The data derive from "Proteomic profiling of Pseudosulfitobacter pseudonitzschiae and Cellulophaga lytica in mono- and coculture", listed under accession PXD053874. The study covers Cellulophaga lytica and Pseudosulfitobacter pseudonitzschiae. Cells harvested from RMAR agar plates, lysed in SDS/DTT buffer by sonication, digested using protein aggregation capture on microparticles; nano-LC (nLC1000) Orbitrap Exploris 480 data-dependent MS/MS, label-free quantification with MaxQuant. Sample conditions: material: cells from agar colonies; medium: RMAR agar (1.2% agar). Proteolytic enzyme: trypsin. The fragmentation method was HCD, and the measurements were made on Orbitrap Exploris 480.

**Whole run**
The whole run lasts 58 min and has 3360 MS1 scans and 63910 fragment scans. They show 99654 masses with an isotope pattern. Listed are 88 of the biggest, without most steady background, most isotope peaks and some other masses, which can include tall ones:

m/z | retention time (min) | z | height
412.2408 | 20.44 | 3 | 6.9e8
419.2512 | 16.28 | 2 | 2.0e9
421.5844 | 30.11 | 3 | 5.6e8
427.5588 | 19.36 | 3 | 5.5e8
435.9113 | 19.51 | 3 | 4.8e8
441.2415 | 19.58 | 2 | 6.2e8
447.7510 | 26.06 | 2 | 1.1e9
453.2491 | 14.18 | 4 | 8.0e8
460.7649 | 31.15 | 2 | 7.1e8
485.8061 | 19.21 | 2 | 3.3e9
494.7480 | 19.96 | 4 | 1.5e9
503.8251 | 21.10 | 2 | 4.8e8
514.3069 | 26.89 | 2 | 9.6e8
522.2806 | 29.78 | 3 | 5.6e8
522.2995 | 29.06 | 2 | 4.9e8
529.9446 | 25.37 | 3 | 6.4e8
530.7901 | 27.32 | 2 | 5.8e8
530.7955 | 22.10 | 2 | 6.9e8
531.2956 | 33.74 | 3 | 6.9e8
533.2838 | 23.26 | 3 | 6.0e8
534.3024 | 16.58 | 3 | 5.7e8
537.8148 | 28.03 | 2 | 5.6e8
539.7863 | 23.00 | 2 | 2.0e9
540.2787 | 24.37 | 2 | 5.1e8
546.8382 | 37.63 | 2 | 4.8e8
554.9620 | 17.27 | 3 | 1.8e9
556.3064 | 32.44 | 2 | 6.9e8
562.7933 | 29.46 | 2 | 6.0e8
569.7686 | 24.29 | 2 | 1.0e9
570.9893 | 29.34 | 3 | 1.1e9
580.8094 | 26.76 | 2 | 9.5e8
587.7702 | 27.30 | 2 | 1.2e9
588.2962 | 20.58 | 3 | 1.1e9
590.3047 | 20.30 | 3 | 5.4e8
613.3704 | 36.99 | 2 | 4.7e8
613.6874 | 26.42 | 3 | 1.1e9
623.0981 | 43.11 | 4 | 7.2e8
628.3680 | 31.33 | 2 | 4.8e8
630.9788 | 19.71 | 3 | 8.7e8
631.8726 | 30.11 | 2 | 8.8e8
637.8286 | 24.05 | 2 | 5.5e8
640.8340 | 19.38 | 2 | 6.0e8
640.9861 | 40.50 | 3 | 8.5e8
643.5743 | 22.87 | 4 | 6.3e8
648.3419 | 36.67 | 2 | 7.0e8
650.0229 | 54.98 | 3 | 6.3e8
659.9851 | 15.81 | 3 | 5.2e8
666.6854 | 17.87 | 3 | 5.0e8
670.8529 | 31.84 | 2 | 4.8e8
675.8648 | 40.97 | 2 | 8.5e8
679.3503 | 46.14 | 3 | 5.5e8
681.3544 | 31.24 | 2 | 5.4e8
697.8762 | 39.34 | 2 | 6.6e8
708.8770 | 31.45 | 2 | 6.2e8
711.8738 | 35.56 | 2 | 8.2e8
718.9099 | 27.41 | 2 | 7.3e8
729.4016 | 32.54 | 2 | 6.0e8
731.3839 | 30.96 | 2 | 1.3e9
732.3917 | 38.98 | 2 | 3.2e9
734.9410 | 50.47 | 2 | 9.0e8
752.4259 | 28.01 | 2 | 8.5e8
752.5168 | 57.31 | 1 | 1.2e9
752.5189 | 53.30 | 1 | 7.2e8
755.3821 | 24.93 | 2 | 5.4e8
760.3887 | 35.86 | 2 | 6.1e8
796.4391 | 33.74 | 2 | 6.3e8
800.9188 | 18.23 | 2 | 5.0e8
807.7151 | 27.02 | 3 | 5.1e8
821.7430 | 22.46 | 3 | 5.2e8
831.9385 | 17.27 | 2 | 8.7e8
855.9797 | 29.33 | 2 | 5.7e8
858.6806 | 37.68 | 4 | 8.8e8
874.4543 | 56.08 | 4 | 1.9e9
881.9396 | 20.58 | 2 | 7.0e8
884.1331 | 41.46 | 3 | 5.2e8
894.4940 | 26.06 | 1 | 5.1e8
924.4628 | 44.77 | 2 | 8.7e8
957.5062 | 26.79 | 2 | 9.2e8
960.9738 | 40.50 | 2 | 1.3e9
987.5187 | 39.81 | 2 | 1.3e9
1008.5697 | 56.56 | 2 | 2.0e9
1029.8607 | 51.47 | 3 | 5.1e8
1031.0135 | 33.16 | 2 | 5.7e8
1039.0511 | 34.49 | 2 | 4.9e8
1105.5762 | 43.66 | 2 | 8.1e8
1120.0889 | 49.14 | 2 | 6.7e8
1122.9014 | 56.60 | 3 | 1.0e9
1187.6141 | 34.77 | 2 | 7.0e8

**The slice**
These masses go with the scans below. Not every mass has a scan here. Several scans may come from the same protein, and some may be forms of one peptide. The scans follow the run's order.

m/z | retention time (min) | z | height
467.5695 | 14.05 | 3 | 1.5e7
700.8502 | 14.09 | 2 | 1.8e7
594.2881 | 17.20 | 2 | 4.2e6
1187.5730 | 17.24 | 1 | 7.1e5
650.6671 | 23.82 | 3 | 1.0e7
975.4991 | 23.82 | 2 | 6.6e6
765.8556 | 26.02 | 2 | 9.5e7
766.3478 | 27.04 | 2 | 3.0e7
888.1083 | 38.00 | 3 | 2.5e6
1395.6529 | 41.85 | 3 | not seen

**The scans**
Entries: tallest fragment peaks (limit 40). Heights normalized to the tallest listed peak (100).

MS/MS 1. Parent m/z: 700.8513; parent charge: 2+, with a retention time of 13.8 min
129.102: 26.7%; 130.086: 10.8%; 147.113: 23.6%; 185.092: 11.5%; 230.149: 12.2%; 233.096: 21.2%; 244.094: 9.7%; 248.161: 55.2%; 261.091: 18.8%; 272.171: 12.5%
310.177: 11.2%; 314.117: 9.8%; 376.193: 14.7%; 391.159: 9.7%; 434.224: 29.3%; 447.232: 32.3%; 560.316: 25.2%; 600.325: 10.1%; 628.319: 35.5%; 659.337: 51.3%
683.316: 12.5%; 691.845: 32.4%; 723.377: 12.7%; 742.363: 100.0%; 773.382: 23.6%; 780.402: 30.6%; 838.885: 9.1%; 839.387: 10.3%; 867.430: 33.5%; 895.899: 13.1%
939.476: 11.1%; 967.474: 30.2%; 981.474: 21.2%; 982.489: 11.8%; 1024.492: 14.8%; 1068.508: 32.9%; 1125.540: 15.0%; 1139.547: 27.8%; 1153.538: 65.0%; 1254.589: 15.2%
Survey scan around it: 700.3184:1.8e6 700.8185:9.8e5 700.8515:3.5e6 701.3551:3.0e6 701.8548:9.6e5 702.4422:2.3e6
Marked peaks: 742.36: b6, 1153.54: b10, 248.16: y2, 659.34: y6, 628.32: b5, 691.85: parent-H2O²⁺, 967.47: b8, 434.22: y4, 129.10: y1-H2O, 773.38: y7, 147.11: y1, 1254.59: b11, 1125.54: a10, 1024.49: b9, 230.15: y2-H2O, 939.48: a8, 130.09: y1-NH3, 600.33: a5
Putative peptide: GREWVNPQGETK
Confidence: confident, 99%
Competing matches: none in contention
Probable co-eluting peptide: EMASNSGYIASNR, 2+, precursor 700.32. Ions: 261.09: b2, 376.19: y3, 447.23: y4, 560.32: y5, 723.38: y6, 780.40: y7, 867.43: y8, 981.47: y9, 1068.51: y10, 1139.55: y11

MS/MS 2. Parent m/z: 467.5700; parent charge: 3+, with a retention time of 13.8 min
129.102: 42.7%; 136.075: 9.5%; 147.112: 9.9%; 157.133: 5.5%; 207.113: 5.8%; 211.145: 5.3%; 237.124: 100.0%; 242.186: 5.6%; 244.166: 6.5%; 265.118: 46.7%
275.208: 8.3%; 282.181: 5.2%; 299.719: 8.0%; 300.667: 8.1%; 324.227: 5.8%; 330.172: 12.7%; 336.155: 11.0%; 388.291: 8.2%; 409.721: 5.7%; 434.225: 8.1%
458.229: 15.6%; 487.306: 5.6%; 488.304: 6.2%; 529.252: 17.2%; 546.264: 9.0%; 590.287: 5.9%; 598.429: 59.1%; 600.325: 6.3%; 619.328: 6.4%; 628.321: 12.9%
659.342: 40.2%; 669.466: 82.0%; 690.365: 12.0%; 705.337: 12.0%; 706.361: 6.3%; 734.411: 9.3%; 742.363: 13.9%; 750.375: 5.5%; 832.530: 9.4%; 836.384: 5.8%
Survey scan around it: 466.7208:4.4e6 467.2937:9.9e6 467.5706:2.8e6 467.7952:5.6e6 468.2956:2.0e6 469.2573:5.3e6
The same neutral mass as scan 1, in a different charge state and at about the same time. Recurring here: scan 1's b5, b6, y1, y4 and y6.
Marked peaks: 129.10: y1-H2O, 659.34: y6, 529.25: b4, 742.36: b6, 628.32: b5, 330.17: y6²⁺, 147.11: y1, 434.23: y4, 600.33: a5
Putative peptide: GREWVNPQGETK
Confidence: probable, 90%
Competing matches: none in contention
Probable co-eluting peptide: TYAPIIKK, 2+, precursor 467.29. Ions: 265.12: b2, 275.21: y2, 336.16: b3, 388.29: y3, 598.43: y5, 669.47: y6, 832.53: y7

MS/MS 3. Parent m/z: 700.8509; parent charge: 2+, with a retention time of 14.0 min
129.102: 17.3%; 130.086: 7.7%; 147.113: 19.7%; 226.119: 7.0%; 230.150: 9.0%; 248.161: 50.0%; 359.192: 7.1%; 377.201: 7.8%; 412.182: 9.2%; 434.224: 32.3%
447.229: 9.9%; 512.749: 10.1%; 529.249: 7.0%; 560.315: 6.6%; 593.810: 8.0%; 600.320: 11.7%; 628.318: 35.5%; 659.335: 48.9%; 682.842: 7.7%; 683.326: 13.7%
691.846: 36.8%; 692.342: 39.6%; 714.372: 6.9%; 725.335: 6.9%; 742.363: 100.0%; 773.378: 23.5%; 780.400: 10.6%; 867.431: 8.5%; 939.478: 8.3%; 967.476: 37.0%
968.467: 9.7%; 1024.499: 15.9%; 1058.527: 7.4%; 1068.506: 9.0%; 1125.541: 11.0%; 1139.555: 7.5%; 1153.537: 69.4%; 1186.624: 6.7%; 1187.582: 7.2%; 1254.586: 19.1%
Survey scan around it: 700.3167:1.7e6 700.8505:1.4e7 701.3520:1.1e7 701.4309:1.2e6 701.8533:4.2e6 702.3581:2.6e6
Same precursor as scan 1 and at about the same time. Recurring here: that scan's b9, b10, b11, y1, y2, y4, y6 and y7.
Marked peaks: 742.36: b6, 1153.54: b10, 248.16: y2, 659.34: y6, 692.34: parent-NH3²⁺, 967.48: b8, 691.85: parent-H2O²⁺, 628.32: b5, 434.22: y4, 773.38: y7, 147.11: y1, 1254.59: b11, 129.10: y1-H2O, 1024.50: b9, 1125.54: a10, 512.75: b9²⁺, 412.18: internal PQGE, 230.15: y2-H2O, 939.48: a8, 377.20: y3, 130.09: y1-NH3, 1058.53: y9, 359.19: y3-H2O, 529.25: b4, 226.12: internal PQ, 725.34: b6-NH3, 714.37: a6
Putative peptide: GREWVNPQGETK
Confidence: confident, 99%
Competing matches: none in contention
Probable co-eluting peptide: EMASNSGYIASNR, 2+, precursor 700.32. Ions: 447.23: y4, 560.32: y5, 780.40: y7, 867.43: y8, 1068.51: y10

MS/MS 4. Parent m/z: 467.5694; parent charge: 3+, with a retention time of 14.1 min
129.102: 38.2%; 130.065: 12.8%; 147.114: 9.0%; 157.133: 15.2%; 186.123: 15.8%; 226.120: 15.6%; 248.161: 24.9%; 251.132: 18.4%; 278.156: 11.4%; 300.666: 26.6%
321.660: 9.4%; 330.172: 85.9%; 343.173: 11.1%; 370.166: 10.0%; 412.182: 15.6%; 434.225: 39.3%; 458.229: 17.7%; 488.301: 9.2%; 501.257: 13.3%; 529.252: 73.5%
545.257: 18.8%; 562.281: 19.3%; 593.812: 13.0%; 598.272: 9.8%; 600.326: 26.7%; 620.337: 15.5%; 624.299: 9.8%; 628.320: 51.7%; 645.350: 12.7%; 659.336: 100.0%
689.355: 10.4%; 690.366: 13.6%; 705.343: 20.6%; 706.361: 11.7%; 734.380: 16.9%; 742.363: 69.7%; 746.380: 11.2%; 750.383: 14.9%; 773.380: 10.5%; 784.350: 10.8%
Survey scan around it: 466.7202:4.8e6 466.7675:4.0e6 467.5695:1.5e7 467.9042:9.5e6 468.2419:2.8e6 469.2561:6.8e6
The same neutral mass as scan 3, at another charge and at about the same time. Shared peaks include that scan's b4, b5, b6, y1, y2, y4, y6 and y7.
Marked peaks: 659.34: y6, 330.17: y6²⁺, 529.25: b4, 742.36: b6, 628.32: b5, 434.23: y4, 129.10: y1-H2O, 600.33: a5, 248.16: y2, 562.28: y5, 545.26: y5-NH3, 226.12: internal PQ, 412.18: internal PQGE, 501.26: a4, 343.17: b3, 773.38: y7, 321.66: y6-NH3²⁺, 147.11: y1
Putative peptide: GREWVNPQGETK
Confidence: confident, 99%
Competing matches: none in contention

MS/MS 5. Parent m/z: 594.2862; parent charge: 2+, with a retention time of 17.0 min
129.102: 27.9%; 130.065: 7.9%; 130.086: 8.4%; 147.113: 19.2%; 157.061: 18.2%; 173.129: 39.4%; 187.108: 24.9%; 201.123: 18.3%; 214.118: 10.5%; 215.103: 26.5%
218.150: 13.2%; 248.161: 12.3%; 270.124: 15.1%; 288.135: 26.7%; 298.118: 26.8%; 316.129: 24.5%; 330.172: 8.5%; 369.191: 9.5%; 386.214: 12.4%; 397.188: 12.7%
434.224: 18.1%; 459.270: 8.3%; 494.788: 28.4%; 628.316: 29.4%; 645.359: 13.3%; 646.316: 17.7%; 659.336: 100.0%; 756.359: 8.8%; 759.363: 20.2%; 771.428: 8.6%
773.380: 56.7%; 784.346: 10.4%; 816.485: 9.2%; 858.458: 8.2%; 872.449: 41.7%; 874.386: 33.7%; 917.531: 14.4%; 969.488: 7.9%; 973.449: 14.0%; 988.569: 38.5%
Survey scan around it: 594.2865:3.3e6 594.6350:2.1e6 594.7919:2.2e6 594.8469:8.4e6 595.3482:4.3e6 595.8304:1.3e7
Against scan 4, the neutral mass is about 213.13 Da lighter. Recurring here: scan 4's y1, y2, y4, y6, y6²⁺ and y7. Moved by the same mass: that scan's b4 to 316.13 (b2 here).
Marked peaks: 659.34: y6, 773.38: y7, 872.45: y8, 129.10: y1-H2O, 298.12: b2-H2O, 288.14: a2, 316.13: b2, 147.11: y1, 434.22: y4, 397.19: b3-H2O, 248.16: y2, 214.12: internal VN, 756.36: y7-NH3, 330.17: y6²⁺, 130.09: y1-NH3
Putative peptide: EWVNPQGETK
Confidence: probable, 90%
Competing matches: none in contention
Probable co-eluting peptide: DVVDMGGQPNR, 2+, precursor 594.28. Ions: 215.10: b2, 386.21: y3, 628.32: y6, 874.39: y8, 973.45: y9

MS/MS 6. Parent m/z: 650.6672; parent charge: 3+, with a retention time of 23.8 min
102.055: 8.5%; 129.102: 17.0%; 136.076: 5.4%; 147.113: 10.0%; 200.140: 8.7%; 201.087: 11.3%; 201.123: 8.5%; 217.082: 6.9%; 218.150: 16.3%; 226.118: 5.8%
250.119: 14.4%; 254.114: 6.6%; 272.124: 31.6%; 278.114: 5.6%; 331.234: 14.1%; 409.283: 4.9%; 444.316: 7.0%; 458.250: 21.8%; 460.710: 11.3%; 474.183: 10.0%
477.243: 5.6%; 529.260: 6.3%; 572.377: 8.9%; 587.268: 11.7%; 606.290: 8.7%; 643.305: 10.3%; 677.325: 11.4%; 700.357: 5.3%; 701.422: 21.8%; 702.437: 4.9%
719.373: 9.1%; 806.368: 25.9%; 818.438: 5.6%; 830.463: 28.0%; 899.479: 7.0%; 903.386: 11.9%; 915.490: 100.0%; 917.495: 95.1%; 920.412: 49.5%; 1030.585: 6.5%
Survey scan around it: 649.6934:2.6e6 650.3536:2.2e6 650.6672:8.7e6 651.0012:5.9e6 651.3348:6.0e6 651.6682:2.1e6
Marked peaks: 917.50: y8, 920.41: b8, 272.12: internal AEA, 830.46: y7, 806.37: b7, 701.42: y6, 129.10: y1-H2O, 218.15: y2, 250.12: a2, 331.23: y3, 903.39: b8-NH3, 677.33: b6, 201.09: internal AE, 460.71: b8²⁺, 147.11: y1, 474.18: internal SEEQ, 572.38: y5, 200.14: y2-H2O, 606.29: b5, 102.06: imm E, 201.12: y2-NH3, 444.32: y4, 899.48: y8-H2O, 217.08: internal SE, 254.11: internal AEA-H2O, 1030.59: y9, 477.24: b4, 278.11: b2, 136.08: imm Y
Putative peptide: NYKAEAENISEEQIIAK
Confidence: confident, 99%
Competing matches: none in contention

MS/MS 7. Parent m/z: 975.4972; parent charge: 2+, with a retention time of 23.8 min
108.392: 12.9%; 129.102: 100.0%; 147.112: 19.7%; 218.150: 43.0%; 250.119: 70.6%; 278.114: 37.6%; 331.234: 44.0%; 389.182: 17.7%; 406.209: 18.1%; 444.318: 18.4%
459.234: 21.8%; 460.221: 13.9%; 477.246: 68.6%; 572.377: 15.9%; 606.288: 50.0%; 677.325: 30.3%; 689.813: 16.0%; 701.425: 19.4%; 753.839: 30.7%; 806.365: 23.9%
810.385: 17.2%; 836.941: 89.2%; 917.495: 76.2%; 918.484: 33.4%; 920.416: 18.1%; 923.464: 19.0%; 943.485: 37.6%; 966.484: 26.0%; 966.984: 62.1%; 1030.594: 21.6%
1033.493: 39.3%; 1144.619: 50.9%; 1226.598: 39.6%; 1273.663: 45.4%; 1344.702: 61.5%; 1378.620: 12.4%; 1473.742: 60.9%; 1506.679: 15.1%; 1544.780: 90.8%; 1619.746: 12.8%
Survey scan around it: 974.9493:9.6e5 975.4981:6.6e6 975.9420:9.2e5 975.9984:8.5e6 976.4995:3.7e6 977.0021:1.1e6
The same neutral mass as scan 6, in a different charge state and at about the same time. Recurring here: scan 6's b8, y1, y2, y3, y4, y5, y6 and y8.
Marked peaks: 129.10: y1-H2O, 1544.78: y14, 836.94: y15²⁺, 917.50: y8, 250.12: a2, 477.25: b4, 966.98: parent-NH3²⁺, 1344.70: y12, 1473.74: y13, 1144.62: y10, 606.29: b5, 1273.66: y11, 331.23: y3, 218.15: y2, 1033.49: b9, 278.11: b2, 753.84: b13²⁺, 677.33: b6, 966.48: parent-H2O²⁺, 806.37: b7, 459.23: b4-H2O, 147.11: y1, 701.43: y6, 444.32: y4, 920.42: b8, 406.21: b3, 389.18: b3-NH3, 810.39: b14²⁺, 689.81: b12²⁺, 572.38: y5, 1506.68: b13, 460.22: b4-NH3, 1619.75: b14, 1378.62: b12
Putative peptide: NYKAEAENISEEQIIAK
Confidence: confident, 99%
Competing matches: none in contention

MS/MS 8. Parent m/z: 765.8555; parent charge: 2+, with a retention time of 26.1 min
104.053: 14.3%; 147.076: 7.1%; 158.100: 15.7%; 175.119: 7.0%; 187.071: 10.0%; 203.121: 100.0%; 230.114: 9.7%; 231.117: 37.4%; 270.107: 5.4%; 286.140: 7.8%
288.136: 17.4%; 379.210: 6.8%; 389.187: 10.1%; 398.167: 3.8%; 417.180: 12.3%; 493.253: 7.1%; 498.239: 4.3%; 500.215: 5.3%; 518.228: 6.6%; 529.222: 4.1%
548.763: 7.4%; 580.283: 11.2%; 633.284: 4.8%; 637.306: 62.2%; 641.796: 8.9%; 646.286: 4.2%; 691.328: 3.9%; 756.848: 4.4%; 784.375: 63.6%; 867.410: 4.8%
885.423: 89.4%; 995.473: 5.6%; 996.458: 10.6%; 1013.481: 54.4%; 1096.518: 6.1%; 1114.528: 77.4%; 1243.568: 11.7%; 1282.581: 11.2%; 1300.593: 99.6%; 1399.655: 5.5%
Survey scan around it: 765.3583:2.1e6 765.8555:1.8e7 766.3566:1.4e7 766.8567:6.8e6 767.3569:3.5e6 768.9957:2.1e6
Marked peaks: 203.12: a2, 1300.59: y12, 885.42: y8, 1114.53: y10, 784.38: y7, 637.31: y6, 1013.48: y9, 231.12: b2, 288.14: b3, 104.05: imm M, 417.18: b4, 1243.57: y11, 580.28: y5, 1282.58: y12-H2O, 996.46: y9-NH3, 389.19: a4, 187.07: internal GE, 230.11: internal TQ, 641.80: y12-H2O²⁺, 286.14: internal VGE, 548.76: y10-H2O²⁺, 493.25: y4, 175.12: y1, 379.21: y3, 518.23: b5, 1096.52: y10-H2O, 995.47: y9-H2O, 1399.66: y13, 500.22: b5-H2O, 867.41: y8-H2O, 756.85: parent-H2O²⁺, 498.24: y9-H2O²⁺, 646.29: b6, 691.33: y13-H2O²⁺
Putative peptide: MVGETQTFGSNGFR
Confidence: confident, 99%
Competing matches: none in contention

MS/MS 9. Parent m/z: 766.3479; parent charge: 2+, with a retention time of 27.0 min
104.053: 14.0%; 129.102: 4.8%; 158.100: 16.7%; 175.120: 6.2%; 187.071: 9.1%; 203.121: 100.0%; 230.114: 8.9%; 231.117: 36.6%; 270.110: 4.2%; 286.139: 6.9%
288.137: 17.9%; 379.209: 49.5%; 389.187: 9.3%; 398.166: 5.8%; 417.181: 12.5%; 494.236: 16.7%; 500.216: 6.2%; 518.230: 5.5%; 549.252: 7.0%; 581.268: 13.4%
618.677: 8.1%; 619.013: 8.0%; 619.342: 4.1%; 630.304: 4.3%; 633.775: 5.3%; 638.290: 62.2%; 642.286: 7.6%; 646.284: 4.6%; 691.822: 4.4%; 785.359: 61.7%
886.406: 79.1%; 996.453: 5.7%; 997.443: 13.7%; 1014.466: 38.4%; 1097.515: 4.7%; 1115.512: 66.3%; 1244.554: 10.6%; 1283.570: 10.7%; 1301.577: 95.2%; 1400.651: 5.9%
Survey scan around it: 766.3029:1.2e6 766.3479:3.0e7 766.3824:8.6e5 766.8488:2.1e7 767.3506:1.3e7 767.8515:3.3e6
Against scan 8, this peptide measures about 0.98 Da heavier. Shared peaks include scan 8's b2, b3, b4, b5, b6, y1 and y3. Moved by the same mass: that scan's y4 to 494.24, y5 to 581.27, y6 to 638.29, y7 to 785.36, y8 to 886.41.
Marked peaks: 203.12: a2, 1301.58: y12, 886.41: y8, 1115.51: y10, 638.29: y6, 785.36: y7, 379.21: y3, 1014.47: y9, 231.12: b2, 288.14: b3, 494.24: y4, 104.05: imm M, 997.44: y9-NH3, 581.27: y5, 417.18: b4, 1283.57: y12-H2O, 1244.55: y11, 389.19: a4, 187.07: internal GE, 230.11: internal TQ, 642.29: y12-H2O²⁺, 549.25: y10-H2O²⁺, 286.14: internal VGE, 500.22: b5-H2O, 175.12: y1, 1400.65: y13, 996.45: y9-H2O, 518.23: b5, 646.28: b6, 691.82: y13-H2O²⁺
Putative peptide: MVGETQTFGSN[+0.9840]GFR
Confidence: confident, 99%
Competing matches: none in contention

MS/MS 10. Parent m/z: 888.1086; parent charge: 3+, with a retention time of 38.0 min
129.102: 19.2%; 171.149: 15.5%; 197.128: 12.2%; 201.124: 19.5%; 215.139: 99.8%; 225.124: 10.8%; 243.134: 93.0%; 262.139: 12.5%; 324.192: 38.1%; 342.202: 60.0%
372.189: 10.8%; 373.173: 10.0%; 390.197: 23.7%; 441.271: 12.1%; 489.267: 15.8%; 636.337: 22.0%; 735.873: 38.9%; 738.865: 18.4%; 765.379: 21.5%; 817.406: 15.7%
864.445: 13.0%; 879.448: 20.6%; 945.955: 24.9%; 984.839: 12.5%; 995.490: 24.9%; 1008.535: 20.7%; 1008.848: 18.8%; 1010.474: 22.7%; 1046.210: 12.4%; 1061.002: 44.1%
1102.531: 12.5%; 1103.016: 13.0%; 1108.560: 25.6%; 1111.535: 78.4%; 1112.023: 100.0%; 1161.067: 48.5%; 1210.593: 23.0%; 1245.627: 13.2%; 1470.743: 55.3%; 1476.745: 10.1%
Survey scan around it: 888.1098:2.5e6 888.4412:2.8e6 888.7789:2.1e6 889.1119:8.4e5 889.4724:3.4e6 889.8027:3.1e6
Marked peaks: 215.14: a2, 243.13: b2, 1111.54: y18²⁺, 342.20: b3, 1470.74: y12, 1161.07: y19²⁺, 1061.00: y17²⁺, 735.87: y12²⁺, 324.19: b3-H2O, 1108.56: y9, 945.96: y15²⁺, 995.49: y8, 390.20: y3, 1210.59: y20²⁺, 1010.47: y16²⁺, 636.34: y5, 765.38: y6, 201.12: internal VT, 129.10: y1-H2O, 489.27: y4, 817.41: y13²⁺, 1245.63: y10, 864.45: y7, 1103.02: y18-NH3²⁺, 1102.53: y18-H2O²⁺, 262.14: y2, 441.27: b4, 225.12: b2-H2O, 372.19: y3-H2O, 373.17: y3-NH3
Putative peptide: EIVVTTEEQYPQHIMVEFVQDK
Confidence: confident, 99%
Competing matches: none in contention

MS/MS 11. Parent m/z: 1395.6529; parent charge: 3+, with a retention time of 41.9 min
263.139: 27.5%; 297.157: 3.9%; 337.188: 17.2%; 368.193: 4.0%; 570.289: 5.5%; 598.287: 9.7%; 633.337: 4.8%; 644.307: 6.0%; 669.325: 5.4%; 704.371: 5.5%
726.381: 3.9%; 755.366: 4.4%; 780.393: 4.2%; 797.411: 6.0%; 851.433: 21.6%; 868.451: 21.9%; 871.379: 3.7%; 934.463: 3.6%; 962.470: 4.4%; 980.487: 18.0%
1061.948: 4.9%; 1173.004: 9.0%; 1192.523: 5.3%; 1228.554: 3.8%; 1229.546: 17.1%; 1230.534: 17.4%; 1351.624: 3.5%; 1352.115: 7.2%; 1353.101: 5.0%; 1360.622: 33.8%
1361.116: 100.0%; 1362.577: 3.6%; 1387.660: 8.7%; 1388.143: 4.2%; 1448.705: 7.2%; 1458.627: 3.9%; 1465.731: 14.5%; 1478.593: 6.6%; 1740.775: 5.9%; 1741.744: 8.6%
Marked peaks: 1361.12: y25²⁺ iso1, 1360.62: y25²⁺, 263.14: y2, 868.45: b8, 851.43: b8-NH3, 337.19: internal PPAA, 1465.73: b15, 1352.12: y25-NH3²⁺, 1448.71: b15-NH3, 797.41: b7, 644.31: internal PAQAFE, 1192.52: y21²⁺, 780.39: b7-NH3, 368.19: internal QAAP, 726.38: b6, 297.16: internal PAQ
Putative peptide: IENLQQAAPSGDAGIPPAAPAQAFEPADNLNEEDHDDLPF
Confidence: possible, 60%
Competing matches: none in contention

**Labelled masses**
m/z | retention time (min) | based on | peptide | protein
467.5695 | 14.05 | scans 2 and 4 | GREWVNPQGETK | DUF3127 domain-containing protein (F0RE67)
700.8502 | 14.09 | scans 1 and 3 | GREWVNPQGETK | DUF3127 domain-containing protein (F0RE67)
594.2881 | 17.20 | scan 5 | EWVNPQGETK | DUF3127 domain-containing protein (F0RE67)
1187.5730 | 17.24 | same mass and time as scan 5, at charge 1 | EWVNPQGETK | DUF3127 domain-containing protein (F0RE67)
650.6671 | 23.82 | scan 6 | NYKAEAENISEEQIIAK | ATPase associated with various cellular activities AAA_3 (F0R9I0)
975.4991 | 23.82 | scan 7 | NYKAEAENISEEQIIAK | ATPase associated with various cellular activities AAA_3 (F0R9I0)
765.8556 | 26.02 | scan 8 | MVGETQTFGSNGFR | DUF3127 domain-containing protein (F0RE67)
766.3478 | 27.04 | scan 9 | MVGETQTFGSN[+0.9840]GFR | DUF3127 domain-containing protein (F0RE67)
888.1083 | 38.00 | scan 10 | EIVVTTEEQYPQHIMVEFVQDK | DUF3127 domain-containing protein (F0RE67)
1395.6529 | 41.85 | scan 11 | IENLQQAAPSGDAGIPPAAPAQAFEPADNLNEEDHDDLPF (uncertain) | DUF3127 domain-containing protein (F0RE67), if the peptide is right

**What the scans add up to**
- Scans 1, 2, 3, 4, 5, 8, 9 and 10: 4 peptides of DUF3127 domain-containing protein (Celly_1000, F0RE67). These scans cover residues 9-22, 25-46 and 67-78 of its 127 residues. Scan 11 may belong here too.